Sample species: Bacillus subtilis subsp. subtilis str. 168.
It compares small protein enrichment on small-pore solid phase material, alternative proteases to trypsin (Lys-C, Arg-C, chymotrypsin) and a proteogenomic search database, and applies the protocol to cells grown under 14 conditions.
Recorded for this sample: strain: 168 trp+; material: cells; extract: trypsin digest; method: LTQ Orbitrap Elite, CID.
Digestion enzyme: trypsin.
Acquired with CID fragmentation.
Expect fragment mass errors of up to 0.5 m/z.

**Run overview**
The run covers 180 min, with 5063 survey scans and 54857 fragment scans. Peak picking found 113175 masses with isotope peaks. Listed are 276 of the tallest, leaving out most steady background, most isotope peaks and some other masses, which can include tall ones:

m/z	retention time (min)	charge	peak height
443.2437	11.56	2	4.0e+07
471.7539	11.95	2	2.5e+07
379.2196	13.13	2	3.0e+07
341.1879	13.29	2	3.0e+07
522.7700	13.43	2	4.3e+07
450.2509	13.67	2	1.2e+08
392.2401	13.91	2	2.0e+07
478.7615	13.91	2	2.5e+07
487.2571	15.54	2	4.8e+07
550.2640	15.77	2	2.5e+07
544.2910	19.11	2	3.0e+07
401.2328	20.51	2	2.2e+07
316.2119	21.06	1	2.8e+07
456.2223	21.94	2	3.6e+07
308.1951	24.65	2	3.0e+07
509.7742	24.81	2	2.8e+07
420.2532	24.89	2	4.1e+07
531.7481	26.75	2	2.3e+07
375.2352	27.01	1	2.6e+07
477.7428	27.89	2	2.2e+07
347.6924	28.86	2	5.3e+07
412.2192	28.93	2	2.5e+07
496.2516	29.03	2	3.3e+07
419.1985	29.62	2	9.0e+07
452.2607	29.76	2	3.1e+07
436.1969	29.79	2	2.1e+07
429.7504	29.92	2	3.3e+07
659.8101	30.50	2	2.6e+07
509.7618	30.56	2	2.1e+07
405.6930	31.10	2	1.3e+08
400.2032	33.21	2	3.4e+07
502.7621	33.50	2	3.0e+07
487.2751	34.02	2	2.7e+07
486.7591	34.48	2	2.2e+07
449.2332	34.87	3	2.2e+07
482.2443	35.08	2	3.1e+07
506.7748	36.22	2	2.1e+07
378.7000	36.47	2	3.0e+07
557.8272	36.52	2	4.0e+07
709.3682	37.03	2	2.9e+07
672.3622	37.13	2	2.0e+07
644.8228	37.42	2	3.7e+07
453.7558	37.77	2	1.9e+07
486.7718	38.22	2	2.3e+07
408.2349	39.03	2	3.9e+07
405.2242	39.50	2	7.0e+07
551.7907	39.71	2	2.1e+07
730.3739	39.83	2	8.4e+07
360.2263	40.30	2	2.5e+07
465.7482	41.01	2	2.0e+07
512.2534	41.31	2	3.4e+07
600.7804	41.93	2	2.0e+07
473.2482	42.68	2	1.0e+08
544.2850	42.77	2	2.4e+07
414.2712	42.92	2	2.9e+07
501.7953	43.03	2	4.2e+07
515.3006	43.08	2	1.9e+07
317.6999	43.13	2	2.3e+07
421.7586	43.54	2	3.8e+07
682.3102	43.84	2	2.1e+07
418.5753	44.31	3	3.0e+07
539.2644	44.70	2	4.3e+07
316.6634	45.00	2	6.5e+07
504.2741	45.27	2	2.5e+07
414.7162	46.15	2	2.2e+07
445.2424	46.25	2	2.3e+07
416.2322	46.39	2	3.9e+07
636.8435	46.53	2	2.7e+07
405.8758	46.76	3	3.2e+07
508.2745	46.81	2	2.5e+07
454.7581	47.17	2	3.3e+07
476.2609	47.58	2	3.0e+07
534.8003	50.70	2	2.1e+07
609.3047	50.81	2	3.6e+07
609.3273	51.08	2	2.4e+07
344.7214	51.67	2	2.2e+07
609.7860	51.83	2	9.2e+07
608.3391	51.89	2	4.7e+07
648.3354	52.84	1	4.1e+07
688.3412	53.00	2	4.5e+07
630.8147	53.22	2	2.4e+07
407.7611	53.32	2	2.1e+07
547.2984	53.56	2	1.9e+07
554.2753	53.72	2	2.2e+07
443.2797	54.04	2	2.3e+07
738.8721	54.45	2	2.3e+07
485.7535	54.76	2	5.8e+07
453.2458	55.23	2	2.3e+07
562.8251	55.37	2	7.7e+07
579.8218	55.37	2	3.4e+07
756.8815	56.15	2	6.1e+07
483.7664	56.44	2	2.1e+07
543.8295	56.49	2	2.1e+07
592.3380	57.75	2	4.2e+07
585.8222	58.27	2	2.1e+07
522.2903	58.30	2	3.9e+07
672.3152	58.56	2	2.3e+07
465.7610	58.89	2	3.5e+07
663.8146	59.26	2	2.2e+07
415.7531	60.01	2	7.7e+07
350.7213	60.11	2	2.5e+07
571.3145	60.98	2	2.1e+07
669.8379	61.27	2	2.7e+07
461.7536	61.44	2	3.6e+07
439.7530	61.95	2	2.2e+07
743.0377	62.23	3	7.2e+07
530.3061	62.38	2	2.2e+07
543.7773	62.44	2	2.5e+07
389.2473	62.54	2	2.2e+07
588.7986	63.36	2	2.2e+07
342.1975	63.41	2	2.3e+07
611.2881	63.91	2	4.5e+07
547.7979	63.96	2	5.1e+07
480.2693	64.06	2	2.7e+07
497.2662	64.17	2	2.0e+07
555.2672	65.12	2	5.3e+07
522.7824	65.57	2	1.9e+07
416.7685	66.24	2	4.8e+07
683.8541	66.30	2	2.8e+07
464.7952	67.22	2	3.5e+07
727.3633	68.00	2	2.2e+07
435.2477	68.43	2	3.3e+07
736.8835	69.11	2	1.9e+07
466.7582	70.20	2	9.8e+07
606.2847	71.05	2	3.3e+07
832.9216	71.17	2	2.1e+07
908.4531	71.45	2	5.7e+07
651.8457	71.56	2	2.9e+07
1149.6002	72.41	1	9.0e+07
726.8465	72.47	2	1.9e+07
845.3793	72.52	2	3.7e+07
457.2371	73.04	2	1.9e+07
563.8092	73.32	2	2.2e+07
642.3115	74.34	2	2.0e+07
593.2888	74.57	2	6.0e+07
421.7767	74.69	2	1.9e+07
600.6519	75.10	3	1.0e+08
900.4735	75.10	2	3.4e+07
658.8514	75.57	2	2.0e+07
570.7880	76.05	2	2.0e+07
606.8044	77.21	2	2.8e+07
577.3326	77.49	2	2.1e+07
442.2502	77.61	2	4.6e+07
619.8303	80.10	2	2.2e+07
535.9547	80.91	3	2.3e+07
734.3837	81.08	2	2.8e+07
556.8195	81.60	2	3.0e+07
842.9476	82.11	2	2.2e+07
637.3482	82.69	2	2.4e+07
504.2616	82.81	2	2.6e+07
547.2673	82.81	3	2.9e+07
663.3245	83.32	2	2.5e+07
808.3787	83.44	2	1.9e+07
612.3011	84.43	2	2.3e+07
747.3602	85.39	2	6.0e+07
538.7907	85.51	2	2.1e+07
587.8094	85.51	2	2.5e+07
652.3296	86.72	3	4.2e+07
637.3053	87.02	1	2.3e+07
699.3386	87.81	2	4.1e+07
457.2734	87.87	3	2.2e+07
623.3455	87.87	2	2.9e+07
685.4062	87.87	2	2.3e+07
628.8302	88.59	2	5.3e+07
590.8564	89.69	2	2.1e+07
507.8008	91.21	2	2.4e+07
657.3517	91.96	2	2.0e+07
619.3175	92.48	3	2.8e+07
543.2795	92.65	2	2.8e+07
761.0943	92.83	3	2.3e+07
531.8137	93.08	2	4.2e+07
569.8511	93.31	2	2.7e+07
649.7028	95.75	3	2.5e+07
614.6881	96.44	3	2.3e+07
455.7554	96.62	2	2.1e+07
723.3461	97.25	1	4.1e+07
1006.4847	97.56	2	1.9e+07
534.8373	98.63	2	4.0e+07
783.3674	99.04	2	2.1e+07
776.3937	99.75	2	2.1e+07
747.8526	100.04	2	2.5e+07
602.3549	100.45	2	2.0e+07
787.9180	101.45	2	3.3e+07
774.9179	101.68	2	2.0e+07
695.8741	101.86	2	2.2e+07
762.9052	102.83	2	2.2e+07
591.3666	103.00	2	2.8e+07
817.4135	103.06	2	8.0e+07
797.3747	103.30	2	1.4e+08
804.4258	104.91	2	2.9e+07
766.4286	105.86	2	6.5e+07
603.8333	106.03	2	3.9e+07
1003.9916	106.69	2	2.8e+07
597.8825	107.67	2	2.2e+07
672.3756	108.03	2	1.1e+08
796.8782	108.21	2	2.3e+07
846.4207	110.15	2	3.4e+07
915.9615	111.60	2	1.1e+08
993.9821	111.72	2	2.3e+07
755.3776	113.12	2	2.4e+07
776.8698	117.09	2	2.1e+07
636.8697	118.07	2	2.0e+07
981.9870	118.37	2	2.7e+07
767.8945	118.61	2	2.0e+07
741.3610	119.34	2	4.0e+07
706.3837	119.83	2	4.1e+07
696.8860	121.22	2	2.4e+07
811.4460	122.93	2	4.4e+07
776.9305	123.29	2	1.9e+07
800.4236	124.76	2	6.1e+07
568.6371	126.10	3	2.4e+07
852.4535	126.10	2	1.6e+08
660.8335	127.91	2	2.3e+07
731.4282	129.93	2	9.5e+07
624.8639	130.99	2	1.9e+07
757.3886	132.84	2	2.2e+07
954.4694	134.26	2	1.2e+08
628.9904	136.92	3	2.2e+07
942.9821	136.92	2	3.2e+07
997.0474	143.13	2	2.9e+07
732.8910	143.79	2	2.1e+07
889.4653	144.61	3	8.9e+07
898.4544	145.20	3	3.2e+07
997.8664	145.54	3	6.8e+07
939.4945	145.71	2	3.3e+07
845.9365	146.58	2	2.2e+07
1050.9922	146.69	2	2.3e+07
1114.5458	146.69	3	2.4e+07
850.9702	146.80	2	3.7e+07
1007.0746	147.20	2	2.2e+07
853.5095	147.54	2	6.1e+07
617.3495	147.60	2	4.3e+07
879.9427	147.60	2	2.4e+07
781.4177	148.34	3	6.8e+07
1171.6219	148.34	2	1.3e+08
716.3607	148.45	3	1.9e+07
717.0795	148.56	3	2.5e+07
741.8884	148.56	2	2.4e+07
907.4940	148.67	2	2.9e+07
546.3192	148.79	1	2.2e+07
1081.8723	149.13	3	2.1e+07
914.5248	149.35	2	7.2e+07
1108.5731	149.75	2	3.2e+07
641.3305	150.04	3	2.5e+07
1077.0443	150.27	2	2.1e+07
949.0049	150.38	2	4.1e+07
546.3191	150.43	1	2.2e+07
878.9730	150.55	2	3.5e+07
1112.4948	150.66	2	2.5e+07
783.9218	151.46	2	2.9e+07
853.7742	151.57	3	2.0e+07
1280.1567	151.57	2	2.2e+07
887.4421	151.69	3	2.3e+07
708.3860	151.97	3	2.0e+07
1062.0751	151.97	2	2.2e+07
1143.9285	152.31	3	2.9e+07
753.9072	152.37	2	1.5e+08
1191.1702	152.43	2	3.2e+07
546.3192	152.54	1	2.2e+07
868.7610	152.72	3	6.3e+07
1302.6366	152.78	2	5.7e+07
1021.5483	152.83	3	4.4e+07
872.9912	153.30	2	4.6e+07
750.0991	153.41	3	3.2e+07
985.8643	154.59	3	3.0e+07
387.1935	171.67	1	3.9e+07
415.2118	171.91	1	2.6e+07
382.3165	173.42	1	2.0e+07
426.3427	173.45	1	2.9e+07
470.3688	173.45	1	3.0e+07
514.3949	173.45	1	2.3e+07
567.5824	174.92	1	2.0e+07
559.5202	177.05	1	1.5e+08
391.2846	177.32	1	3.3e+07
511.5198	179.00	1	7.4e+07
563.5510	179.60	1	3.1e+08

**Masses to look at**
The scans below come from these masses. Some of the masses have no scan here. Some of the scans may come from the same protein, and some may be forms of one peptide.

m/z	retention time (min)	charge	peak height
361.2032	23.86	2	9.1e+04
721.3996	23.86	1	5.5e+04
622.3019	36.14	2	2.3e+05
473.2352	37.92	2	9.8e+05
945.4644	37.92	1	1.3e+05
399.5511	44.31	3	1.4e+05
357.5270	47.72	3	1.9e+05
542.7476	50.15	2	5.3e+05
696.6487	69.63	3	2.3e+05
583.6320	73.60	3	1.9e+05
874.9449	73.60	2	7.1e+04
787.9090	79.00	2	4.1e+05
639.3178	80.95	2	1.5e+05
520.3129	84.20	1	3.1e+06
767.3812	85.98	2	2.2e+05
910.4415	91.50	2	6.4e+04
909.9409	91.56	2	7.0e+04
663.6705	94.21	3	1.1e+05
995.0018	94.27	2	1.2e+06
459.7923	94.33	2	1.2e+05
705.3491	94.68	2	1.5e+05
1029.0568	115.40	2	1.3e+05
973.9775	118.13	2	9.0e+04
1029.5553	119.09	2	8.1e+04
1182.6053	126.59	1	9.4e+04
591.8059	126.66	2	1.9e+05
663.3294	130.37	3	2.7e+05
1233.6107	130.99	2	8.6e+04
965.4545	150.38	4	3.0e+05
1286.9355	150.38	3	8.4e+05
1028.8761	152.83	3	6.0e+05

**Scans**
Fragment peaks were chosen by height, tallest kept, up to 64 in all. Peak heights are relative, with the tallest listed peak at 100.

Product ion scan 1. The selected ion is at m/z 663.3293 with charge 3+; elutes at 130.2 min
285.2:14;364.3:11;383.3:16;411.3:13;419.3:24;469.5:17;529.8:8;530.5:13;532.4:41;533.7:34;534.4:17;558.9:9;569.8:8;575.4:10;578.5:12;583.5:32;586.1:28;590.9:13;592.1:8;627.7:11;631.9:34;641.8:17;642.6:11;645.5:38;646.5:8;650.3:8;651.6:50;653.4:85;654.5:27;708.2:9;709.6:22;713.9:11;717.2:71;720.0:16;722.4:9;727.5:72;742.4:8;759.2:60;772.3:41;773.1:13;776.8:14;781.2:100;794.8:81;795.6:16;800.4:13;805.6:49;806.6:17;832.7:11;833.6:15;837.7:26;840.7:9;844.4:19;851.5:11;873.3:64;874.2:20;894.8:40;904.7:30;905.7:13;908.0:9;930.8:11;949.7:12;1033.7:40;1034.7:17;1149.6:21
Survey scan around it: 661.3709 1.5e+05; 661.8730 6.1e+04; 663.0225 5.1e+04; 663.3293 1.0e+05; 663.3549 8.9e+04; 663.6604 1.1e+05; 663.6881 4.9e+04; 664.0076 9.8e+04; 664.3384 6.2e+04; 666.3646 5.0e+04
Peptide call: QDAIQDFHEVC[Carbamidomethyl]LILMR
How sure: 0.99
From: SPbeta prophage-derived pesticidal crystal protein-like YokG (yokG, O32000)
Annotated peaks: y(3)+ at 419.3, y(4)+ at 532.4, y(5)+ at 645.5, y(6)+ at 805.6, y(7)+ at 904.7, y(8)+ at 1033.7, y(9)++ at 586.1, y(11)++ at 717.2, y(12)++ at 781.2, y(13)++ at 837.7, y(14)++ at 873.3, y(15)++ at 930.8, y(10)-H2O++ at 650.3, b(4)-NH3+ at 411.3, b(7)-H2O+ at 800.4, b(8)-H2O++ at 469.5, b(10)-H2O++ at 583.5, b(12)-H2O++ at 720.0, y(5)+ isotope at 646.5, y(6)+ isotope at 806.6, y(7)+ isotope at 905.7, y(8)+ isotope at 1034.7

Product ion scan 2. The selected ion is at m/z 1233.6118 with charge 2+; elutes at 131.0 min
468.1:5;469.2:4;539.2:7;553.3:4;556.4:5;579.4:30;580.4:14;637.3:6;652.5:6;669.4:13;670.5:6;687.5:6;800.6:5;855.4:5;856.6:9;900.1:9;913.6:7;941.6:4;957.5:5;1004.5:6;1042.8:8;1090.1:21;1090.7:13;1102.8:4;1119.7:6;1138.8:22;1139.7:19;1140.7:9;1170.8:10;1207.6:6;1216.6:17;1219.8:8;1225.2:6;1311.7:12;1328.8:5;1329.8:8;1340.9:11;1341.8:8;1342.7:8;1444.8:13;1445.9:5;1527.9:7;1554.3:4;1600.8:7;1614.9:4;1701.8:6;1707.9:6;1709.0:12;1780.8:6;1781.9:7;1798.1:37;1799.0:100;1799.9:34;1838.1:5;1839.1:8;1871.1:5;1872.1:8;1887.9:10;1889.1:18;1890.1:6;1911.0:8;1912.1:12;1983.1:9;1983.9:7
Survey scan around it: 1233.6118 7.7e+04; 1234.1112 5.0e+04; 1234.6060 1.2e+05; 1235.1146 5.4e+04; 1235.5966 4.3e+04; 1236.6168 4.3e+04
Peptide call: QC[Carbamidomethyl]PVALPSSWSDPADLYPPIPR
How sure: 0.90
From: Acetoin utilization protein AcuC (SC09_Contig17orf00633, A0A0D1L4Y6)
Annotated peaks: y(5)+ at 579.4, y(10)+ at 1138.8, y(12)+ at 1340.9, y(16)+ at 1798.1, y(17)+ at 1911.0, b(5)+ at 556.4, b(6)+ at 669.4, b(12)+ at 1328.8, b(17)+ at 1887.9, y(16)-NH3+ at 1780.8, b(4)-NH3+ at 468.1, b(5)-NH3+ at 539.2, b(6)-NH3+ at 652.5, b(12)-NH3+ at 1311.7, b(16)-NH3+ at 1707.9, b(17)-NH3+ at 1871.1, y(5)+ isotope at 580.4, b(6)+ isotope at 670.5, y(10)+ isotope at 1139.7, y(12)+ isotope at 1341.8, y(16)-NH3+ isotope at 1781.9

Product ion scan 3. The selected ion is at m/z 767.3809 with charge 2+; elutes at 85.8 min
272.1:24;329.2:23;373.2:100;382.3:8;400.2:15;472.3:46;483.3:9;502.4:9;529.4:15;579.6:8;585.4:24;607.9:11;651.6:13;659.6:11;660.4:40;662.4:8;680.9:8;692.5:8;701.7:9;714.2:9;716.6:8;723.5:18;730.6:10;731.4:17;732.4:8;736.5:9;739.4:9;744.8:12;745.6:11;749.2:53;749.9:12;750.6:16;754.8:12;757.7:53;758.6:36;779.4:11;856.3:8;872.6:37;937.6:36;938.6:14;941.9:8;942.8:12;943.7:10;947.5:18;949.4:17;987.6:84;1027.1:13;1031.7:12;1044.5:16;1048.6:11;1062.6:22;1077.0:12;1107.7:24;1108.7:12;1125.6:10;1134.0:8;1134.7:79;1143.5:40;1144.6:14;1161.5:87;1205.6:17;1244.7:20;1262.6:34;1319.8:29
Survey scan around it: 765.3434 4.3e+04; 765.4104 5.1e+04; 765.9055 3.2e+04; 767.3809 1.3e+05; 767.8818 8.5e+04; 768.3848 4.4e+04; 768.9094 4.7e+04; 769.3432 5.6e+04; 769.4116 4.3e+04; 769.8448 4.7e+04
Peptide call: TINAFDDGDIVTPR
How sure: 0.99
From: Acetoin utilization protein AcuC (SC09_Contig17orf00633, A0A0D1L4Y6)
Annotated peaks: y(2)+ at 272.1, y(3)+ at 373.2, y(4)+ at 472.3, y(5)+ at 585.4, y(7)+ at 757.7, y(8)+ at 872.6, y(9)+ at 987.6, y(10)+ at 1134.7, y(11)+ at 1205.6, y(12)+ at 1319.8, y(12)++ at 660.4, b(3)+ at 329.2, b(4)+ at 400.2, b(6)+ at 662.4, b(9)+ at 949.4, b(10)+ at 1062.6, b(11)+ at 1161.5, b(12)+ at 1262.6, y(7)-H2O+ at 739.4, b(4)-H2O+ at 382.3, b(5)-H2O+ at 529.4, b(10)-H2O+ at 1044.5, b(11)-H2O+ at 1143.5, b(12)-H2O+ at 1244.7

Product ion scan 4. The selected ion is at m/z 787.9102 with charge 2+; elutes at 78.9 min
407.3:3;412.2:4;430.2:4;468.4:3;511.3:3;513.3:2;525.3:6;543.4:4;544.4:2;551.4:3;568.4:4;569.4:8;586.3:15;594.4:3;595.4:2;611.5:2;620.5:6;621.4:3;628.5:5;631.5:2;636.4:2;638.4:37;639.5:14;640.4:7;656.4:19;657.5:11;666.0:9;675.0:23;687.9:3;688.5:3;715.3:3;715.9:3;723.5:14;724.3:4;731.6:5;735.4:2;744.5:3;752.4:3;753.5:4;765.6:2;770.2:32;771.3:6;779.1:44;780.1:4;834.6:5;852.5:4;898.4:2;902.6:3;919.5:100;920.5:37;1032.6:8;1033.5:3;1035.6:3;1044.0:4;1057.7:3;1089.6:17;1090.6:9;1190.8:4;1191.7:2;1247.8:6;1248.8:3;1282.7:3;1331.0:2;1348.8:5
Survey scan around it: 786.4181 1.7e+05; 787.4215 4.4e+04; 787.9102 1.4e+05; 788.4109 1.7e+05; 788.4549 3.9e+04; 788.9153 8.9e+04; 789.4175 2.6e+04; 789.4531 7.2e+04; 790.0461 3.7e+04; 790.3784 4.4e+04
Peptide call: ILTGTGLPVSNDEMK
How sure: 0.99
From: SPbeta prophage-derived pesticidal crystal protein-like YokG (yokG, O32000)
Annotated peaks: y(3)+ at 407.3, y(5)+ at 636.4, y(6)+ at 723.5, y(8)+ at 919.5, y(9)+ at 1032.6, y(10)+ at 1089.6, y(13)+ at 1348.8, y(13)++ at 675.0, y(14)++ at 731.6, b(6)+ at 543.4, b(7)+ at 656.4, b(8)+ at 753.5, y(13)-H2O++ at 666.0, b(5)-H2O+ at 468.4, b(6)-H2O+ at 525.3, b(7)-H2O+ at 638.4, b(8)-H2O+ at 735.4, b(9)-H2O+ at 834.6, b(11)-H2O+ at 1035.6, a(7)+ at 628.5, precursor-H2O++ at 779.1, b(7)-H2O+ isotope at 639.5, y(6)+ isotope at 724.3, y(8)+ isotope at 920.5, y(9)+ isotope at 1033.5, y(10)+ isotope at 1090.6

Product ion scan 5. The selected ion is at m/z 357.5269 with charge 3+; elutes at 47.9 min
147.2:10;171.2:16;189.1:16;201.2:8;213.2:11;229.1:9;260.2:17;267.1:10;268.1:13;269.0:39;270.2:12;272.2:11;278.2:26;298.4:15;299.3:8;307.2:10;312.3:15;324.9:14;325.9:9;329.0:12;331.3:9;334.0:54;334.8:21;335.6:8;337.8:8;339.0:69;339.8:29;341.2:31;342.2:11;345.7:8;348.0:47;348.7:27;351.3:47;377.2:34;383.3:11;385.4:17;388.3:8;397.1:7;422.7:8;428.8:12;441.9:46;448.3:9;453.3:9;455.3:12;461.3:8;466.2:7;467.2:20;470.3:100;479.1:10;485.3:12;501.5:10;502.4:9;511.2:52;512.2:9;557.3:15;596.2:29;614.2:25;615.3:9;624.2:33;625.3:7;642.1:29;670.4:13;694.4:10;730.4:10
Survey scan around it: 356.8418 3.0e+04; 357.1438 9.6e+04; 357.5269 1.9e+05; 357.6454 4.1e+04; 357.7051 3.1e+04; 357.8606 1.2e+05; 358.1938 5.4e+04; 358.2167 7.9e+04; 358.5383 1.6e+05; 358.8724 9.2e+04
Peptide call: GIHLDSAVMK
How sure: 0.99
From: Antiholin-like protein LrgB (lrgB, P94516)
Annotated peaks: y(1)+ at 147.2, y(2)+ at 278.2, y(3)+ at 377.2, y(4)+ at 448.3, y(5)++ at 268.1, b(2)+ at 171.2, b(5)++ at 269.0, b(6)++ at 312.3, b(7)+ at 694.4, b(7)++ at 348.0, b(8)++ at 397.1

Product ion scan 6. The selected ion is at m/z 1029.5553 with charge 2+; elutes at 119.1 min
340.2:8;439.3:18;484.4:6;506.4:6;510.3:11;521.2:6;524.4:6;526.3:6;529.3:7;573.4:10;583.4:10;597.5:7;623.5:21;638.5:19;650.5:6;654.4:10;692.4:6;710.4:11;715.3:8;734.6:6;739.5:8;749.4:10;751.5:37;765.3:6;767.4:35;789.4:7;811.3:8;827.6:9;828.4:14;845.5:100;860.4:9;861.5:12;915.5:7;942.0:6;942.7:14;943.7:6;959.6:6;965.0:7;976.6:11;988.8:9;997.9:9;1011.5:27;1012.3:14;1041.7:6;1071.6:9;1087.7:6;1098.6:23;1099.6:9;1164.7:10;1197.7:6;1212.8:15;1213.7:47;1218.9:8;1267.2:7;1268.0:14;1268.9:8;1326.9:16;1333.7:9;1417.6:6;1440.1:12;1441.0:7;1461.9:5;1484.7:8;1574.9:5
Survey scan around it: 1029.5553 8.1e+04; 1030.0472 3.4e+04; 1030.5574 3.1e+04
Peptide call: IDNFQNLN[Deamidated]GVDAQVALVVK
How sure: 0.80
Alternative assignments: IDNFQNLNGVDAQVALVVK picked at isotope +1 [0.10]
Either deamidation, or the instrument picked a heavier isotope.
From: SPbeta prophage-derived pesticidal crystal protein-like YokG (yokG, O32000)
Annotated peaks for the leading candidate: y(5)+ at 529.3, y(8)+ at 827.6, y(9)+ at 942.7, y(10)+ at 1041.7, y(12)+ at 1213.7, y(13)+ at 1326.9, y(17)++ at 915.5, b(7)+ at 845.5, y(7)-NH3+ at 739.5, b(6)-NH3+ at 715.3, b(7)-NH3+ at 828.4, b(10)-H2O+ or y(11)+ at 1098.6

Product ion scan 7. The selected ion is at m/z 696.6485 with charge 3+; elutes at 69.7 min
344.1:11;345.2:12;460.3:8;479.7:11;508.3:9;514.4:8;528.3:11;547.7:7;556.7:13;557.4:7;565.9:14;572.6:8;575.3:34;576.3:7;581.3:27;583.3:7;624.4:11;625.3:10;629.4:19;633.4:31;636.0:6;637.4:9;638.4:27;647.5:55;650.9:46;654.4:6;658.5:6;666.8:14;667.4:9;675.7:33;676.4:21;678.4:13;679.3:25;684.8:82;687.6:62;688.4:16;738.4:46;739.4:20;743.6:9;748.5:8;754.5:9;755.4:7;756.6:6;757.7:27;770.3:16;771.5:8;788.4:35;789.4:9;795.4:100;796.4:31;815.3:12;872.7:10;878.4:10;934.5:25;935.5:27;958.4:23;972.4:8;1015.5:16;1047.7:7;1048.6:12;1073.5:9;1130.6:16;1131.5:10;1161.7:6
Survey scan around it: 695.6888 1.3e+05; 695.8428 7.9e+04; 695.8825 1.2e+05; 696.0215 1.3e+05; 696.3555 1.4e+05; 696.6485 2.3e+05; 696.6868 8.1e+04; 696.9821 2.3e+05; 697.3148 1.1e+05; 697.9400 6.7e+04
Peptide call: VSDTHFTPSTGYGYDDIGR
How sure: 0.99
From: Uncharacterized protein YnbB (ynbB, P94479)
Annotated peaks: y(3)+ at 345.2, y(4)+ at 460.3, y(5)+ at 575.3, y(6)+ at 738.4, y(7)+ at 795.4, y(8)+ at 958.4, y(9)+ at 1015.5, y(9)++ at 508.3, y(12)++ at 650.9, b(6)++ at 344.1, b(7)+ at 788.4, b(9)+ at 972.4, b(10)+ at 1073.5, b(11)+ at 1130.6, b(11)++ at 565.9, b(12)++ at 647.5, b(13)++ at 675.7, b(16)++ at 872.7, b(7)-H2O+ at 770.3, b(10)-H2O++ at 528.3, b(12)-H2O++ at 638.4, b(13)-H2O++ at 666.8, b(14)-H2O++ at 748.5, y(5)+ isotope at 576.3, y(6)+ isotope at 739.4, b(7)-H2O+ isotope at 771.5, b(7)+ isotope at 789.4, y(7)+ isotope at 796.4, b(11)+ isotope at 1131.5

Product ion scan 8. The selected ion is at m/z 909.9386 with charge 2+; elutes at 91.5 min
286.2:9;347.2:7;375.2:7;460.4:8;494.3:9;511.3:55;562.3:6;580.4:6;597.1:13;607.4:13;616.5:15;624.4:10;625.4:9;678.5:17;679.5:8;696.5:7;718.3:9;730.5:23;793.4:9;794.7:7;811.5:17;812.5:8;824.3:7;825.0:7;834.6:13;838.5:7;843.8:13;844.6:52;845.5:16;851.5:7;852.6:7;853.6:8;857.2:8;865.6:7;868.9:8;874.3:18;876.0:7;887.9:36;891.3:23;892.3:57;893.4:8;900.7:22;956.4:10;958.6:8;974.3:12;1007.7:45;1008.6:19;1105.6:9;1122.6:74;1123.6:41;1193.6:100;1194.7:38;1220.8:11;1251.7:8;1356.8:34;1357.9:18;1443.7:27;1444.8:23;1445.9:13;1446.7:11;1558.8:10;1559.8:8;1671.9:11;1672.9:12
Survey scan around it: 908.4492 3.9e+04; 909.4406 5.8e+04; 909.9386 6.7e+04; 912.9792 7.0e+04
Peptide call: IGGFSYADYNNGGEIIK picked at isotope +1
How sure: 0.98
From: Antiholin-like protein LrgB (lrgB, P94516)
Annotated peaks: y(6)+ at 616.5, y(7)+ at 730.5, y(8)+ at 844.6, y(9)+ at 1007.7, y(10)+ at 1122.6, y(11)+ at 1193.6, y(12)+ at 1356.8, y(13)+ at 1443.7, b(4)+ at 375.2, b(6)+ at 625.4, b(7)+ at 696.5, b(8)+ at 811.5, b(15)+ at 1558.8, b(16)+ at 1671.9, y(10)-NH3+ at 1105.6, b(6)-H2O+ at 607.4, b(7)-H2O+ at 678.5, b(8)-H2O+ at 793.4, b(9)-H2O+ at 956.4, a(4)+ at 347.2, precursor-H2O++ at 900.7, b(7)-H2O+ isotope at 679.5, b(8)+ isotope at 812.5, y(8)+ isotope at 845.5, y(9)+ isotope at 1008.6, y(10)+ isotope at 1123.6, y(11)+ isotope at 1194.7, y(12)+ isotope at 1357.9, y(13)+ isotope at 1444.8, b(15)+ isotope at 1559.8, b(16)+ isotope at 1672.9

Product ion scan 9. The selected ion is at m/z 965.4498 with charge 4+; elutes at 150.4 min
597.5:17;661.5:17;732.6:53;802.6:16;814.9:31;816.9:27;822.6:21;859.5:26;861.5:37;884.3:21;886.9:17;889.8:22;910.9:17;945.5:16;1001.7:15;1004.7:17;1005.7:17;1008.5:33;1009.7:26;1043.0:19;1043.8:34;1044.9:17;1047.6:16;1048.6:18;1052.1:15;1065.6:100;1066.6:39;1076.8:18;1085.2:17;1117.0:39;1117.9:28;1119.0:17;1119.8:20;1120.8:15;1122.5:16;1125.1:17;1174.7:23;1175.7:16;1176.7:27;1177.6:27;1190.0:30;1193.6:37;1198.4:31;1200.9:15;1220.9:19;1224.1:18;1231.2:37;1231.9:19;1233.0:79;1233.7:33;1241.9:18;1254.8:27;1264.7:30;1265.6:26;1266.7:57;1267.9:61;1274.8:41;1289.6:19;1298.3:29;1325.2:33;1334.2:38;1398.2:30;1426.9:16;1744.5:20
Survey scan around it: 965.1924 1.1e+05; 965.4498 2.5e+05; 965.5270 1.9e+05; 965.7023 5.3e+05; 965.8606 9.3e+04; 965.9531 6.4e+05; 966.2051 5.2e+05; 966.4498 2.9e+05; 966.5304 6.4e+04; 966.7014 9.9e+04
Peptide call: SLEFIEQTEGNWHSIANQFYSLAQGFENEDINK
How sure: 0.90
From: SPbeta prophage-derived pesticidal crystal protein-like YokG (yokG, O32000)
Annotated peaks: y(6)+ at 732.6, y(7)+ at 861.5, y(8)+ at 1008.5, y(9)+ at 1065.6, y(10)+ at 1193.6, y(10)++ at 597.5, y(11)+ at 1264.7, b(18)++ at 1043.0, b(20)++ at 1198.4, b(21)++ at 1241.9, b(22)++ at 1298.3, b(24)++ at 1398.2, y(9)-NH3+ at 1048.6, y(27)+++ or y(9)-H2O+ at 1047.6, y(8)+ isotope at 1009.7, y(9)+ isotope at 1066.6, y(11)+ isotope at 1265.6

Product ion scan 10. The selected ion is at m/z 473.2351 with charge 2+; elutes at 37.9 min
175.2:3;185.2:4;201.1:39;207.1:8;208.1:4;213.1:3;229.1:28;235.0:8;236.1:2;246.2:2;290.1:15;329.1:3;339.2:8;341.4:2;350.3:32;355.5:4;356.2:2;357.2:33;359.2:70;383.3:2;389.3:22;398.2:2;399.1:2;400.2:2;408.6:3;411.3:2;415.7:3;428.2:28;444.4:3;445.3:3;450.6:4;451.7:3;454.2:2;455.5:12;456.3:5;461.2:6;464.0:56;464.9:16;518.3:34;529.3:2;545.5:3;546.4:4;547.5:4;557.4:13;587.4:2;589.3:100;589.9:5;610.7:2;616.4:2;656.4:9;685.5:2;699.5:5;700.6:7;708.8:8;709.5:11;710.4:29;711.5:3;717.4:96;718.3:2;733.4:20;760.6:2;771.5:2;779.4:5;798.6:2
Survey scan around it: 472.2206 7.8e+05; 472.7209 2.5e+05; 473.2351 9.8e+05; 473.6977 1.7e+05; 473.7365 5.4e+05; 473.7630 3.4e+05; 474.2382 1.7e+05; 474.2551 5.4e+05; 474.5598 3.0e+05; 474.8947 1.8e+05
Peptide call: DIQAEVDR
How sure: 0.99
From: Uncharacterized protein YpjD (ypjD, P42979)
Annotated peaks: y(1)+ at 175.2, y(2)+ at 290.1, y(3)+ at 389.3, y(4)+ at 518.3, y(5)+ at 589.3, y(6)+ at 717.4, y(6)++ at 359.2, b(2)+ at 229.1, b(3)+ at 357.2, b(4)+ at 428.2, b(5)+ at 557.4, b(6)+ at 656.4, b(7)+ at 771.5, b(3)-H2O+ at 339.2, b(4)-NH3+ at 411.3, a(2)+ at 201.1, a(3)+ at 329.1, a(5)+ at 529.3, precursor-H2O++ at 464.0, y(6)+ isotope at 718.3

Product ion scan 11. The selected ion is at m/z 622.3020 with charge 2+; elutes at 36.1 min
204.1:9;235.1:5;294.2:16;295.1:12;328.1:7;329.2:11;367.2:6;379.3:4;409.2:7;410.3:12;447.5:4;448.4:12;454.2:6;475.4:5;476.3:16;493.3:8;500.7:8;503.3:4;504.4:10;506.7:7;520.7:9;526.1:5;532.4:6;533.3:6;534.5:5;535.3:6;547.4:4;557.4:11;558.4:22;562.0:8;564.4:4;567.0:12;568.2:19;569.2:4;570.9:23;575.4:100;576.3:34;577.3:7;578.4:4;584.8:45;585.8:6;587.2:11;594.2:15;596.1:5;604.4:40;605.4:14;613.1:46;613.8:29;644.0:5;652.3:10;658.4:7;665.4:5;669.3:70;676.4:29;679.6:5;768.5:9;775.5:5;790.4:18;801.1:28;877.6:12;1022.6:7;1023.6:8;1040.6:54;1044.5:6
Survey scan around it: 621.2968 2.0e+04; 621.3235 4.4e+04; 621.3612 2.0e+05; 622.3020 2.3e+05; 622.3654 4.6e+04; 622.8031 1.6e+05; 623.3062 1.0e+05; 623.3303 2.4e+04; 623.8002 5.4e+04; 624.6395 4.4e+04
Peptide call: AKEFVTNSYQG
How sure: 0.99
From: SPbeta prophage-derived pesticidal crystal protein-like YokG (yokG, O32000) (or a close relative)
Annotated peaks: y(2)+ at 204.1, y(3)+ at 367.2, y(4)+ at 454.2, y(5)+ at 568.2, y(6)+ at 669.3, y(7)+ at 768.5, y(9)+ at 1044.5, b(3)+ at 329.2, b(4)+ at 476.3, b(5)+ at 575.4, b(6)+ at 676.4, b(7)+ at 790.4, b(8)+ at 877.6, b(9)+ at 1040.6, b(10)++ at 584.8, y(6)-NH3+ at 652.3, b(5)-H2O+ at 557.4, b(5)-NH3+ at 558.4, b(6)-H2O+ at 658.4, b(9)-H2O+ at 1022.6, b(9)-NH3+ at 1023.6, a(4)+ at 448.4, a(5)+ at 547.4, precursor-H2O++ at 613.1, y(5)+ isotope at 569.2, b(5)+ isotope at 576.3

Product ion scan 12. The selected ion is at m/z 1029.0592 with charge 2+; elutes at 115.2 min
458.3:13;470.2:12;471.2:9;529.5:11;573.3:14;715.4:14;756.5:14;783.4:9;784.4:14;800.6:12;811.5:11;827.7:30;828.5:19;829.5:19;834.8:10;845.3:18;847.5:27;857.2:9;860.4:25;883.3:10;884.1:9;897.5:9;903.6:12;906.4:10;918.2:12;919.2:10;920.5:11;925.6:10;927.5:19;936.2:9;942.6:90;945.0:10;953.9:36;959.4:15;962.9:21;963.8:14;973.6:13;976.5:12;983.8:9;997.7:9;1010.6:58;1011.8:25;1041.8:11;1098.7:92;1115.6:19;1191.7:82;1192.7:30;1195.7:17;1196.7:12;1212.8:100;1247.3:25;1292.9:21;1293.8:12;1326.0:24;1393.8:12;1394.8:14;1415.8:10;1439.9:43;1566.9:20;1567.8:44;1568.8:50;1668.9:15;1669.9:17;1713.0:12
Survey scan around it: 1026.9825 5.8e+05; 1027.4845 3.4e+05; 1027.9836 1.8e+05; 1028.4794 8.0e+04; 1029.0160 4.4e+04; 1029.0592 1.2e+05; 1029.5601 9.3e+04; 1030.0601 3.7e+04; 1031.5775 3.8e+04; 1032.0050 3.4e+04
Peptide call: IDNFQNLNGVDAQVALVVK
How sure: 0.99
From: SPbeta prophage-derived pesticidal crystal protein-like YokG (yokG, O32000)
Annotated peaks: y(4)+ at 458.3, y(5)+ at 529.5, y(7)+ at 756.5, y(8)+ at 827.7, y(9)+ at 942.6, y(10)+ at 1041.8, y(11)+ at 1098.7, y(12)+ at 1212.8, y(13)+ at 1326.0, y(14)+ at 1439.9, y(15)+ at 1567.8, b(7)+ at 845.3, b(8)+ at 959.4, b(10)+ at 1115.6, b(16)+ at 1713.0, y(9)-NH3+ at 925.6, y(12)-NH3+ at 1195.7, b(6)-NH3+ at 715.4, y(12)-NH3+ isotope at 1196.7, y(15)+ isotope at 1568.8

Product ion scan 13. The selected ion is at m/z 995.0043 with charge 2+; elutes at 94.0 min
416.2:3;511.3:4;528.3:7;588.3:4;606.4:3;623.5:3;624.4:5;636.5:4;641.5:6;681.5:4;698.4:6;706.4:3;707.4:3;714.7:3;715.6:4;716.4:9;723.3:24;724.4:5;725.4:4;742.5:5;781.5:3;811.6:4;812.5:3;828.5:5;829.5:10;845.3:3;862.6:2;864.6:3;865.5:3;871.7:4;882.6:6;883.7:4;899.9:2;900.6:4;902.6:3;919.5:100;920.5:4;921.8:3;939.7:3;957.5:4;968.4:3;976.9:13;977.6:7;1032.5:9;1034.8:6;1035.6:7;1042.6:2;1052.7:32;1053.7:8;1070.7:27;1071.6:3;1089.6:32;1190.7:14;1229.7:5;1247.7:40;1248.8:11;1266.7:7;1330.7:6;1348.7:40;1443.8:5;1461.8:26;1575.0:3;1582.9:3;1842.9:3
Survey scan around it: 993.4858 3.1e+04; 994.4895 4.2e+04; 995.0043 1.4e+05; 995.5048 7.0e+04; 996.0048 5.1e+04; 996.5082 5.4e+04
Against scan 4, the neutral mass is about 414.19 Da heavier. Recurring here: scan 4's y(5)+, y(6)+, y(8)+, y(9)+, y(10)+ and y(13)+. Moved by the same mass: scan 4's b(6)+ to 957.5 (b(10)+ here), b(7)+ to 1070.7 (b(11)+ here).
Peptide call: TQANILTGTGLPVSNDEMK
How sure: 0.99
From: SPbeta prophage-derived pesticidal crystal protein-like YokG (yokG, O32000)
Annotated peaks: y(5)+ at 636.5, y(6)+ at 723.3, y(8)+ at 919.5, y(9)+ at 1032.5, y(10)+ at 1089.6, y(11)+ at 1190.7, y(12)+ at 1247.7, y(13)+ at 1348.7, y(14)+ at 1461.8, y(15)+ at 1575.0, b(5)+ at 528.3, b(6)+ at 641.5, b(7)+ at 742.5, b(9)+ at 900.6, b(10)+ at 957.5, b(11)+ at 1070.7, b(13)+ at 1266.7, b(16)+ at 1582.9, b(18)+ at 1842.9, y(6)-NH3+ at 706.4, y(12)-H2O+ at 1229.7, y(13)-H2O+ at 1330.7, y(14)-H2O+ at 1443.8, b(5)-NH3+ at 511.3, b(6)-H2O+ at 623.5, b(6)-NH3+ at 624.4, b(8)-H2O+ at 781.5, b(9)-H2O+ at 882.6, b(10)-H2O+ at 939.7, b(11)-H2O+ at 1052.7, a(11)+ at 1042.6, b(9)-H2O+ isotope at 883.7, y(8)+ isotope at 920.5

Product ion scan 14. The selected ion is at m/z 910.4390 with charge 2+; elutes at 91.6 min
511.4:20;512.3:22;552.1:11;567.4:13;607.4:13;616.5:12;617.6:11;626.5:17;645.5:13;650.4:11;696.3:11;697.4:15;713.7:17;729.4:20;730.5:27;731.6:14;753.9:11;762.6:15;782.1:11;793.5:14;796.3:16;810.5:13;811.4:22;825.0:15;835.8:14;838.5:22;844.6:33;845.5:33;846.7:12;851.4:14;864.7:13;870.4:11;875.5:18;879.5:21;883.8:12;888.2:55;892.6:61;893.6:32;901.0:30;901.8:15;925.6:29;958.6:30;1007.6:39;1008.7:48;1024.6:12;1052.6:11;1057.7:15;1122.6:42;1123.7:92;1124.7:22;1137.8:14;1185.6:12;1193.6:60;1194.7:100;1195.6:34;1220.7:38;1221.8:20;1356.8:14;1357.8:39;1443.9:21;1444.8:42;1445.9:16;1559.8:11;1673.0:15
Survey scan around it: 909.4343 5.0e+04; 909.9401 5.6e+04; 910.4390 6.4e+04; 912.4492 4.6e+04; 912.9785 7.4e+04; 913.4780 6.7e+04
Peptide call: IGGFSYADYNN[Deamidated]GGEIIK picked at isotope +1
How sure: 0.65
Alternative assignments: IGGFSYADYN[Deamidated]NGGEIIK picked at isotope +1 [0.20]
From: Antiholin-like protein LrgB (lrgB, P94516)
Annotated peaks for the leading candidate: y(6)+ at 616.5, y(8)+ at 845.5, y(9)+ at 1008.7, y(10)+ at 1123.7, y(11)+ at 1194.7, y(12)+ at 1357.8, y(13)+ at 1444.8, y(15)++ at 825.0, b(7)+ at 696.3, b(8)+ at 811.4, b(15)+ at 1559.8, b(16)+ at 1673.0, b(6)-H2O+ at 607.4, b(8)-H2O+ at 793.5, b(11)-H2O+ at 1185.6, precursor-H2O++ at 901.0, y(8)+ isotope at 846.7, y(10)+ isotope at 1124.7, y(11)+ isotope at 1195.6, y(13)+ isotope at 1445.9

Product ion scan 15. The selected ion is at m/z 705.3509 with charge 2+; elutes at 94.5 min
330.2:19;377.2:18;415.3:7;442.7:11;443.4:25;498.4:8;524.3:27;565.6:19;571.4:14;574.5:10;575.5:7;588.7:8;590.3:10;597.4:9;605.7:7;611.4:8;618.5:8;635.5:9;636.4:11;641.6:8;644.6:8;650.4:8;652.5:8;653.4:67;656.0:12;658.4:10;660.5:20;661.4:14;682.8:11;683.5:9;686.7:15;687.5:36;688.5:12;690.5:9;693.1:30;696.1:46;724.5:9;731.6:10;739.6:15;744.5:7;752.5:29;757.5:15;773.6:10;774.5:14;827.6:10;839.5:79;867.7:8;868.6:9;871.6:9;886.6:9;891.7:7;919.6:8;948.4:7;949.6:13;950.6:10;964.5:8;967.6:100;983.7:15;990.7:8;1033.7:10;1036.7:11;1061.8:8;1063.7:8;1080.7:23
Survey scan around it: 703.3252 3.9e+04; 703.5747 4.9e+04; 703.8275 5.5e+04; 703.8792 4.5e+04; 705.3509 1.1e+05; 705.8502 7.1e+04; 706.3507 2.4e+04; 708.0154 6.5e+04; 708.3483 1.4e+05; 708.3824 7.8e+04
Peptide call: TDLIQSVEFSDR
How sure: 0.99
From: Uncharacterized protein YnbB (ynbB, P94479)
Annotated peaks: y(3)+ at 377.2, y(4)+ at 524.3, y(5)+ at 653.4, y(6)+ at 752.5, y(7)+ at 839.5, y(8)+ at 967.6, y(9)+ at 1080.7, y(10)++ at 597.4, b(3)+ at 330.2, b(4)+ at 443.4, b(5)+ at 571.4, b(6)+ at 658.4, b(7)+ at 757.5, b(8)+ at 886.6, b(9)+ at 1033.7, y(5)-NH3+ at 636.4, b(8)-H2O+ at 868.6, a(4)+ at 415.3, precursor-H2O++ at 696.1

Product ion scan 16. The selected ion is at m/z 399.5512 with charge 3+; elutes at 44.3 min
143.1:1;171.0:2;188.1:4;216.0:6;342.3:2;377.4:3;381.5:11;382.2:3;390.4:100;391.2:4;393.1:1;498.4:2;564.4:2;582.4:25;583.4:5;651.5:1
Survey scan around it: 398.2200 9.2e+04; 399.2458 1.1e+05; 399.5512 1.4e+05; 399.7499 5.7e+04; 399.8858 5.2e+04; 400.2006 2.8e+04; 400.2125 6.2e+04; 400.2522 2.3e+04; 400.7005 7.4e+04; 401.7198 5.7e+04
Peptide call: none found

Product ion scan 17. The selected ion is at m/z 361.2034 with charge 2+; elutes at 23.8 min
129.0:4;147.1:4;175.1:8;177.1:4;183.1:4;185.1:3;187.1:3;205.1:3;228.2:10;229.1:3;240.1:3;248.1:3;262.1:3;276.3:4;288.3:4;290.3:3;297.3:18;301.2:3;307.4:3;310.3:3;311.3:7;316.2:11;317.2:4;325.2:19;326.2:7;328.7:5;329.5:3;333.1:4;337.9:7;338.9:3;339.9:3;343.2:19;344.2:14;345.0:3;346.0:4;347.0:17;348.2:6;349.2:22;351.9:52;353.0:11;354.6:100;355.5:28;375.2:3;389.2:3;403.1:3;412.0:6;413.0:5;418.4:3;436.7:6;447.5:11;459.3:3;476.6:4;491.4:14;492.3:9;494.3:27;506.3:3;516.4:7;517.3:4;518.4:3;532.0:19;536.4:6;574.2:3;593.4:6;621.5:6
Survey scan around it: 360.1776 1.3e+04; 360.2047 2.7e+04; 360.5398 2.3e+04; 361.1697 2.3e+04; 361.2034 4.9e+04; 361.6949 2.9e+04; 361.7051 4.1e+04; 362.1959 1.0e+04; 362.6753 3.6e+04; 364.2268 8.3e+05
Peptide call: GAVFTAR
How sure: 0.95
From: Uncharacterized protein YnbB (ynbB, P94479)
Annotated peaks: y(1)+ at 175.1, y(3)+ at 347.0, y(4)+ at 494.3, y(5)+ at 593.4, y(5)++ at 297.3, b(2)+ at 129.0, b(3)+ at 228.2, b(4)+ at 375.2, precursor-H2O++ at 351.9

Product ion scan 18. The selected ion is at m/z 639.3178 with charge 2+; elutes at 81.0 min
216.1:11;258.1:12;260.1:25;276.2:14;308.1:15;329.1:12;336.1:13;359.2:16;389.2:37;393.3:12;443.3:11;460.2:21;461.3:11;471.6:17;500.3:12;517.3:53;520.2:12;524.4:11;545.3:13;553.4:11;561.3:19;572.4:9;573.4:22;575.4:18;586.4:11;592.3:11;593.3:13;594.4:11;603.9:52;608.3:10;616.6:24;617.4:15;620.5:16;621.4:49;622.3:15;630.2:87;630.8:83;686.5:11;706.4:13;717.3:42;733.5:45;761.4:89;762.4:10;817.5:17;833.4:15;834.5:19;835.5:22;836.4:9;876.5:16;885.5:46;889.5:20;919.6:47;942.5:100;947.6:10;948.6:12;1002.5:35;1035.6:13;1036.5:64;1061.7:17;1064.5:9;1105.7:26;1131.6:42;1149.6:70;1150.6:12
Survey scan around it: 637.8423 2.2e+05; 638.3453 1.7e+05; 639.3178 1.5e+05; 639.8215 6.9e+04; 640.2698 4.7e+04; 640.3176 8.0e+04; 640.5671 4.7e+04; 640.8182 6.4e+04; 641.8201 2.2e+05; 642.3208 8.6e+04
Peptide call: KLC[Carbamidomethyl]DWWLEK
How sure: 0.90
From: SPbeta prophage-derived pesticidal crystal protein-like YokG (yokG, O32000)
Annotated peaks: y(2)+ at 276.2, y(3)+ at 389.2, y(5)+ at 761.4, y(6)+ at 876.5, y(7)+ at 1036.5, y(8)+ at 1149.6, b(4)+ at 517.3, b(6)+ at 889.5, b(7)+ at 1002.5, b(8)+ at 1131.6, y(2)-H2O+ at 258.1, b(4)-NH3+ at 500.3, y(4)+ or y(8)++ at 575.4, precursor-H2O++ at 630.2, y(5)+ isotope at 762.4, y(8)+ isotope at 1150.6

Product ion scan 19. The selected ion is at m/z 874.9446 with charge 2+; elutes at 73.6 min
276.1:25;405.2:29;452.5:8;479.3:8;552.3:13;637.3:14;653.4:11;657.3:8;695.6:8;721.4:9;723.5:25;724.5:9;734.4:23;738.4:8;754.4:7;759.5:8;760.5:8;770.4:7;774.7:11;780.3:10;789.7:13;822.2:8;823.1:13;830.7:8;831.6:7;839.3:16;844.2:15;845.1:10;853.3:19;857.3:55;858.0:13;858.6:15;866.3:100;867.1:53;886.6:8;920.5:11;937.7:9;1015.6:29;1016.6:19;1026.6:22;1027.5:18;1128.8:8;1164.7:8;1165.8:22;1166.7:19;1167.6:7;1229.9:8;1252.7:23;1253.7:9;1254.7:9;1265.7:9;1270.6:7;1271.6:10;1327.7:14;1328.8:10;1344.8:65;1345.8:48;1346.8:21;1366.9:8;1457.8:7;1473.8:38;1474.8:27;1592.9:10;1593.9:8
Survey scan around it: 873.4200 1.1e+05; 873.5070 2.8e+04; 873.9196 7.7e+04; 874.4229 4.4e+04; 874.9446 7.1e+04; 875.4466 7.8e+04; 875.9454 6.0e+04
Peptide call: RLNLPEYEITDETR
How sure: 0.99
From: Chemotaxis protein CheW (cheW, P39802)
Annotated peaks: y(2)+ at 276.1, y(3)+ at 405.2, y(6)+ at 734.4, y(8)+ at 1026.6, y(10)+ at 1252.7, y(13)+ at 1592.9, b(6)+ at 723.5, b(7)+ at 886.6, b(8)+ at 1015.6, b(9)+ at 1128.8, b(10)+ at 1229.9, b(11)+ at 1344.8, b(12)+ at 1473.8, b(4)-H2O+ at 479.3, b(11)-NH3+ at 1327.7, precursor-H2O++ at 866.3, b(6)+ isotope at 724.5, b(8)+ isotope at 1016.6, y(8)+ isotope at 1027.5, y(10)+ isotope at 1253.7, b(11)-NH3+ isotope at 1328.8, b(11)+ isotope at 1345.8, b(12)+ isotope at 1474.8, y(13)+ isotope at 1593.9

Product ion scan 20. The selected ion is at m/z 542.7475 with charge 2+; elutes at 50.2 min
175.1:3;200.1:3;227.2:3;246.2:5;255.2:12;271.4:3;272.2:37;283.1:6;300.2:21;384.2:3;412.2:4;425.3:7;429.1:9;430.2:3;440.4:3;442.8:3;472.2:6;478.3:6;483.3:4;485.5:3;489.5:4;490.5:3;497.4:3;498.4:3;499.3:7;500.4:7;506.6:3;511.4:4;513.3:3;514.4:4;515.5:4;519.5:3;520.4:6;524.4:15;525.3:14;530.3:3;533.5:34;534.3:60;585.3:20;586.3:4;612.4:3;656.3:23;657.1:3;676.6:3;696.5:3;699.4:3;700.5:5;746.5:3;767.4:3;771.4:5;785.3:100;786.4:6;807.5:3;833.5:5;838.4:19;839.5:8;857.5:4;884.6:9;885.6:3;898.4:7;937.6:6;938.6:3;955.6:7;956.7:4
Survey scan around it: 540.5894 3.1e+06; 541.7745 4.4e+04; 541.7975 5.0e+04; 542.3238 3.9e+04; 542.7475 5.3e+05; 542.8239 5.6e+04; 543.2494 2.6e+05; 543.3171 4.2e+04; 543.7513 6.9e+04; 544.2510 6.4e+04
Peptide call: WIEAC[Carbamidomethyl]SYR
How sure: 0.99
From: Uncharacterized protein YnbB (ynbB, P94479)
Annotated peaks: y(1)+ at 175.1, y(3)+ at 425.3, y(4)+ at 585.3, y(5)+ at 656.3, y(6)+ at 785.3, y(7)+ at 898.4, b(2)+ at 300.2, b(3)+ at 429.1, y(6)-H2O+ at 767.4, a(2)+ at 272.2, precursor-H2O++ at 533.5, b(3)+ isotope at 430.2, y(4)+ isotope at 586.3, y(5)+ isotope at 657.1, y(6)+ isotope at 786.4

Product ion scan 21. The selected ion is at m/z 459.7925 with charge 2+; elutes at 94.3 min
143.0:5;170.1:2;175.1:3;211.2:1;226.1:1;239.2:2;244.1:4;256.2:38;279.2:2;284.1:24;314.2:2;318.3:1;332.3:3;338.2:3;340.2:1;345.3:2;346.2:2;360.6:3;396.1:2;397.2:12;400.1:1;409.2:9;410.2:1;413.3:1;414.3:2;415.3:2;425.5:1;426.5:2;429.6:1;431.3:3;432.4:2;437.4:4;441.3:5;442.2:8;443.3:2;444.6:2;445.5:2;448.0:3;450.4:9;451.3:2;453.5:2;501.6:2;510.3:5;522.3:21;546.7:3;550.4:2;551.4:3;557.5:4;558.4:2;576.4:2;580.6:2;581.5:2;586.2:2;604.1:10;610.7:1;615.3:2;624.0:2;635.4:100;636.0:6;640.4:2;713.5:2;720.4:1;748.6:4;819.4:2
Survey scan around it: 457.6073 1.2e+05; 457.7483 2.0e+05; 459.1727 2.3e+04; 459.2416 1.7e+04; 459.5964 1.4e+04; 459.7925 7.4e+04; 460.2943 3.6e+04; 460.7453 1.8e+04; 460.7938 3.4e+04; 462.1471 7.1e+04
Peptide call: [Carbamidomethyl]-IIIIAYR
How sure: 0.85
From: Chemotaxis protein CheW (cheW, P39802)
Annotated peaks: y(1)+ at 175.1, y(2)+ at 338.2, y(3)+ at 409.2, y(4)+ at 522.3, y(5)+ at 635.4, y(6)+ at 748.6, b(2)+ at 284.1, b(3)+ at 397.2, b(4)+ at 510.3, b(5)+ at 581.5, a(1)+ at 143.0, a(2)+ at 256.2, precursor-H2O++ at 450.4, y(3)+ isotope at 410.2

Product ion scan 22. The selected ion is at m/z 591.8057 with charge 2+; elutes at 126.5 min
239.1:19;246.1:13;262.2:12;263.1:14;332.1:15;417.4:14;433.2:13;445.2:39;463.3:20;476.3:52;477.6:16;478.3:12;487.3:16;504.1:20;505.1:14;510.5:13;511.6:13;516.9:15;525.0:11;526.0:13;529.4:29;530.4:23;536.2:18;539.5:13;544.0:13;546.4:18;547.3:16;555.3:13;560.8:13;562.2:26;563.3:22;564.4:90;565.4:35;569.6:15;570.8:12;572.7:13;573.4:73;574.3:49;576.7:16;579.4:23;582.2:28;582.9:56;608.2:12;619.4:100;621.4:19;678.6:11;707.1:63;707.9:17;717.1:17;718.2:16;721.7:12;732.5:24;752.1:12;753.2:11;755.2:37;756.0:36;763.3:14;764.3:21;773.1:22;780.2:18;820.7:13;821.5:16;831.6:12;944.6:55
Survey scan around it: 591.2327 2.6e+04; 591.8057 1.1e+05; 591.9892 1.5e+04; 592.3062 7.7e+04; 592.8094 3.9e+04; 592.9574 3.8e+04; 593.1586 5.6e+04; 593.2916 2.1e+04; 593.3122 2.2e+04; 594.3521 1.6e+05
Peptide call: FSSELGPLIGY
How sure: 0.99
From: SPbeta prophage-derived pesticidal crystal protein-like YokG (yokG, O32000)
Annotated peaks: y(2)+ at 239.1, y(5)+ at 562.2, y(6)+ at 619.4, y(7)+ at 732.5, b(5)+ at 564.4, b(6)+ at 621.4, b(8)+ at 831.6, b(9)+ at 944.6, b(4)-H2O+ at 433.2, b(5)-H2O+ at 546.4, precursor-H2O++ at 582.9, b(5)+ isotope at 565.4

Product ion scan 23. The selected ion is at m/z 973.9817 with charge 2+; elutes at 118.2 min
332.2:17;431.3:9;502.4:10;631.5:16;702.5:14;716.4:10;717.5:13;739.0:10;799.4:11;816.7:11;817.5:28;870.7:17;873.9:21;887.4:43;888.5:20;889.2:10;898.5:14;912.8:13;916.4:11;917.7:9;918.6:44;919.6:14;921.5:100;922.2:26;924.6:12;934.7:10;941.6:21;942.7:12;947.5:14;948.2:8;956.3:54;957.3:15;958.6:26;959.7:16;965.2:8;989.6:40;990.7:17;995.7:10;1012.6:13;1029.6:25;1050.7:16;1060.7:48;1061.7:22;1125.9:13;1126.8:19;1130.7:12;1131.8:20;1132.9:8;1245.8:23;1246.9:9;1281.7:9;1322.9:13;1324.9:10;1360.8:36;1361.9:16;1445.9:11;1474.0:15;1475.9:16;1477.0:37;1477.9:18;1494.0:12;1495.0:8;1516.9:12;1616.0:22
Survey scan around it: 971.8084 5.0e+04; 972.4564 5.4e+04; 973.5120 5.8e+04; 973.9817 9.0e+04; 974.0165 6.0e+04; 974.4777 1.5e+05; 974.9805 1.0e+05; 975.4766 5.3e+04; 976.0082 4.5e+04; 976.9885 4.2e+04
Peptide call: unknown

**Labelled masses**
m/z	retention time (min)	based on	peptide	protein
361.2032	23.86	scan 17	GAVFTAR	ynbB
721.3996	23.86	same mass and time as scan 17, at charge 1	GAVFTAR	ynbB
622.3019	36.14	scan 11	AKEFVTNSYQG	yokG (or a close relative)
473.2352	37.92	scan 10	DIQAEVDR	ypjD
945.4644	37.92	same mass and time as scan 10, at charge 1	DIQAEVDR	ypjD
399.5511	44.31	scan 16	unknown	-
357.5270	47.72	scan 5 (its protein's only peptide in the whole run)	GIHLDSAVMK	lrgB (rests on one peptide)
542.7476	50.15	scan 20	WIEAC[Carbamidomethyl]SYR	ynbB
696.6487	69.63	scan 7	VSDTHFTPSTGYGYDDIGR	ynbB
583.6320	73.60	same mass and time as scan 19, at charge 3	RLNLPEYEITDETR	cheW
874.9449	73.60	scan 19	RLNLPEYEITDETR	cheW
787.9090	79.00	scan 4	ILTGTGLPVSNDEMK	yokG
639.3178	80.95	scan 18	KLC[Carbamidomethyl]DWWLEK	yokG
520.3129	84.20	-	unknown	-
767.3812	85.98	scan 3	TINAFDDGDIVTPR	Acetoin utilization protein AcuC (A0A0D1L4Y6)
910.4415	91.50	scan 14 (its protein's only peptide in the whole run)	IGGFSYADYNN[Deamidated]GGEIIK picked at isotope +1 (uncertain)	lrgB (rests on one peptide)
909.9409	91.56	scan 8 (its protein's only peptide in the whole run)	IGGFSYADYNNGGEIIK picked at isotope +1	lrgB (rests on one peptide)
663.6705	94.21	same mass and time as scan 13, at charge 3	TQANILTGTGLPVSNDEMK	yokG
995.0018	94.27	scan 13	TQANILTGTGLPVSNDEMK	yokG
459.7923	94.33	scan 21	[Carbamidomethyl]-IIIIAYR	cheW
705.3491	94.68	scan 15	TDLIQSVEFSDR	ynbB
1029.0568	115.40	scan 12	IDNFQNLNGVDAQVALVVK	yokG
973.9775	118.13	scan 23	unknown	-
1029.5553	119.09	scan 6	IDNFQNLN[Deamidated]GVDAQVALVVK (uncertain)	yokG
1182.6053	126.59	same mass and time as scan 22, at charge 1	FSSELGPLIGY	yokG
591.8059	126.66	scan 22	FSSELGPLIGY	yokG
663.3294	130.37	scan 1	QDAIQDFHEVC[Carbamidomethyl]LILMR	yokG
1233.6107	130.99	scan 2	QC[Carbamidomethyl]PVALPSSWSDPADLYPPIPR	Acetoin utilization protein AcuC (A0A0D1L4Y6)
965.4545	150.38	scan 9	SLEFIEQTEGNWHSIANQFYSLAQGFENEDINK	yokG
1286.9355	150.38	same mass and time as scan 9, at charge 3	SLEFIEQTEGNWHSIANQFYSLAQGFENEDINK	yokG
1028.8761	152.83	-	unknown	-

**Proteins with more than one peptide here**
- Scans 1, 4, 6, 9, 11, 12, 13, 18 and 22: 8 peptides of SPbeta prophage-derived pesticidal crystal protein-like YokG (yokG, O32000). These scans cover residues 34-52, 79-87, 131-146, 228-238, 256-274, 296-328 and 347-357 of its 357 residues. 1 of the peptides could also come from a close relative.
- Scans 2 and 3: 2 peptides of Acetoin utilization protein AcuC (SC09_Contig17orf00633, A0A0D1L4Y6). These scans cover residues 46-59 and 348-369 of its 396 residues.
- Scans 5, 8 and 14: 2 peptides of Antiholin-like protein LrgB (lrgB, P94516). These scans cover residues 50-66 and 115-124 of its 231 residues.
- Scans 7, 15, 17 and 20: 4 peptides of Uncharacterized protein YnbB (ynbB, P94479). These scans cover residues 49-67, 253-260, 297-303 and 321-332 of its 421 residues.
- Scans 19 and 21: 2 peptides of Chemotaxis protein CheW (cheW, P39802). These scans cover residues 66-86 of its 156 residues.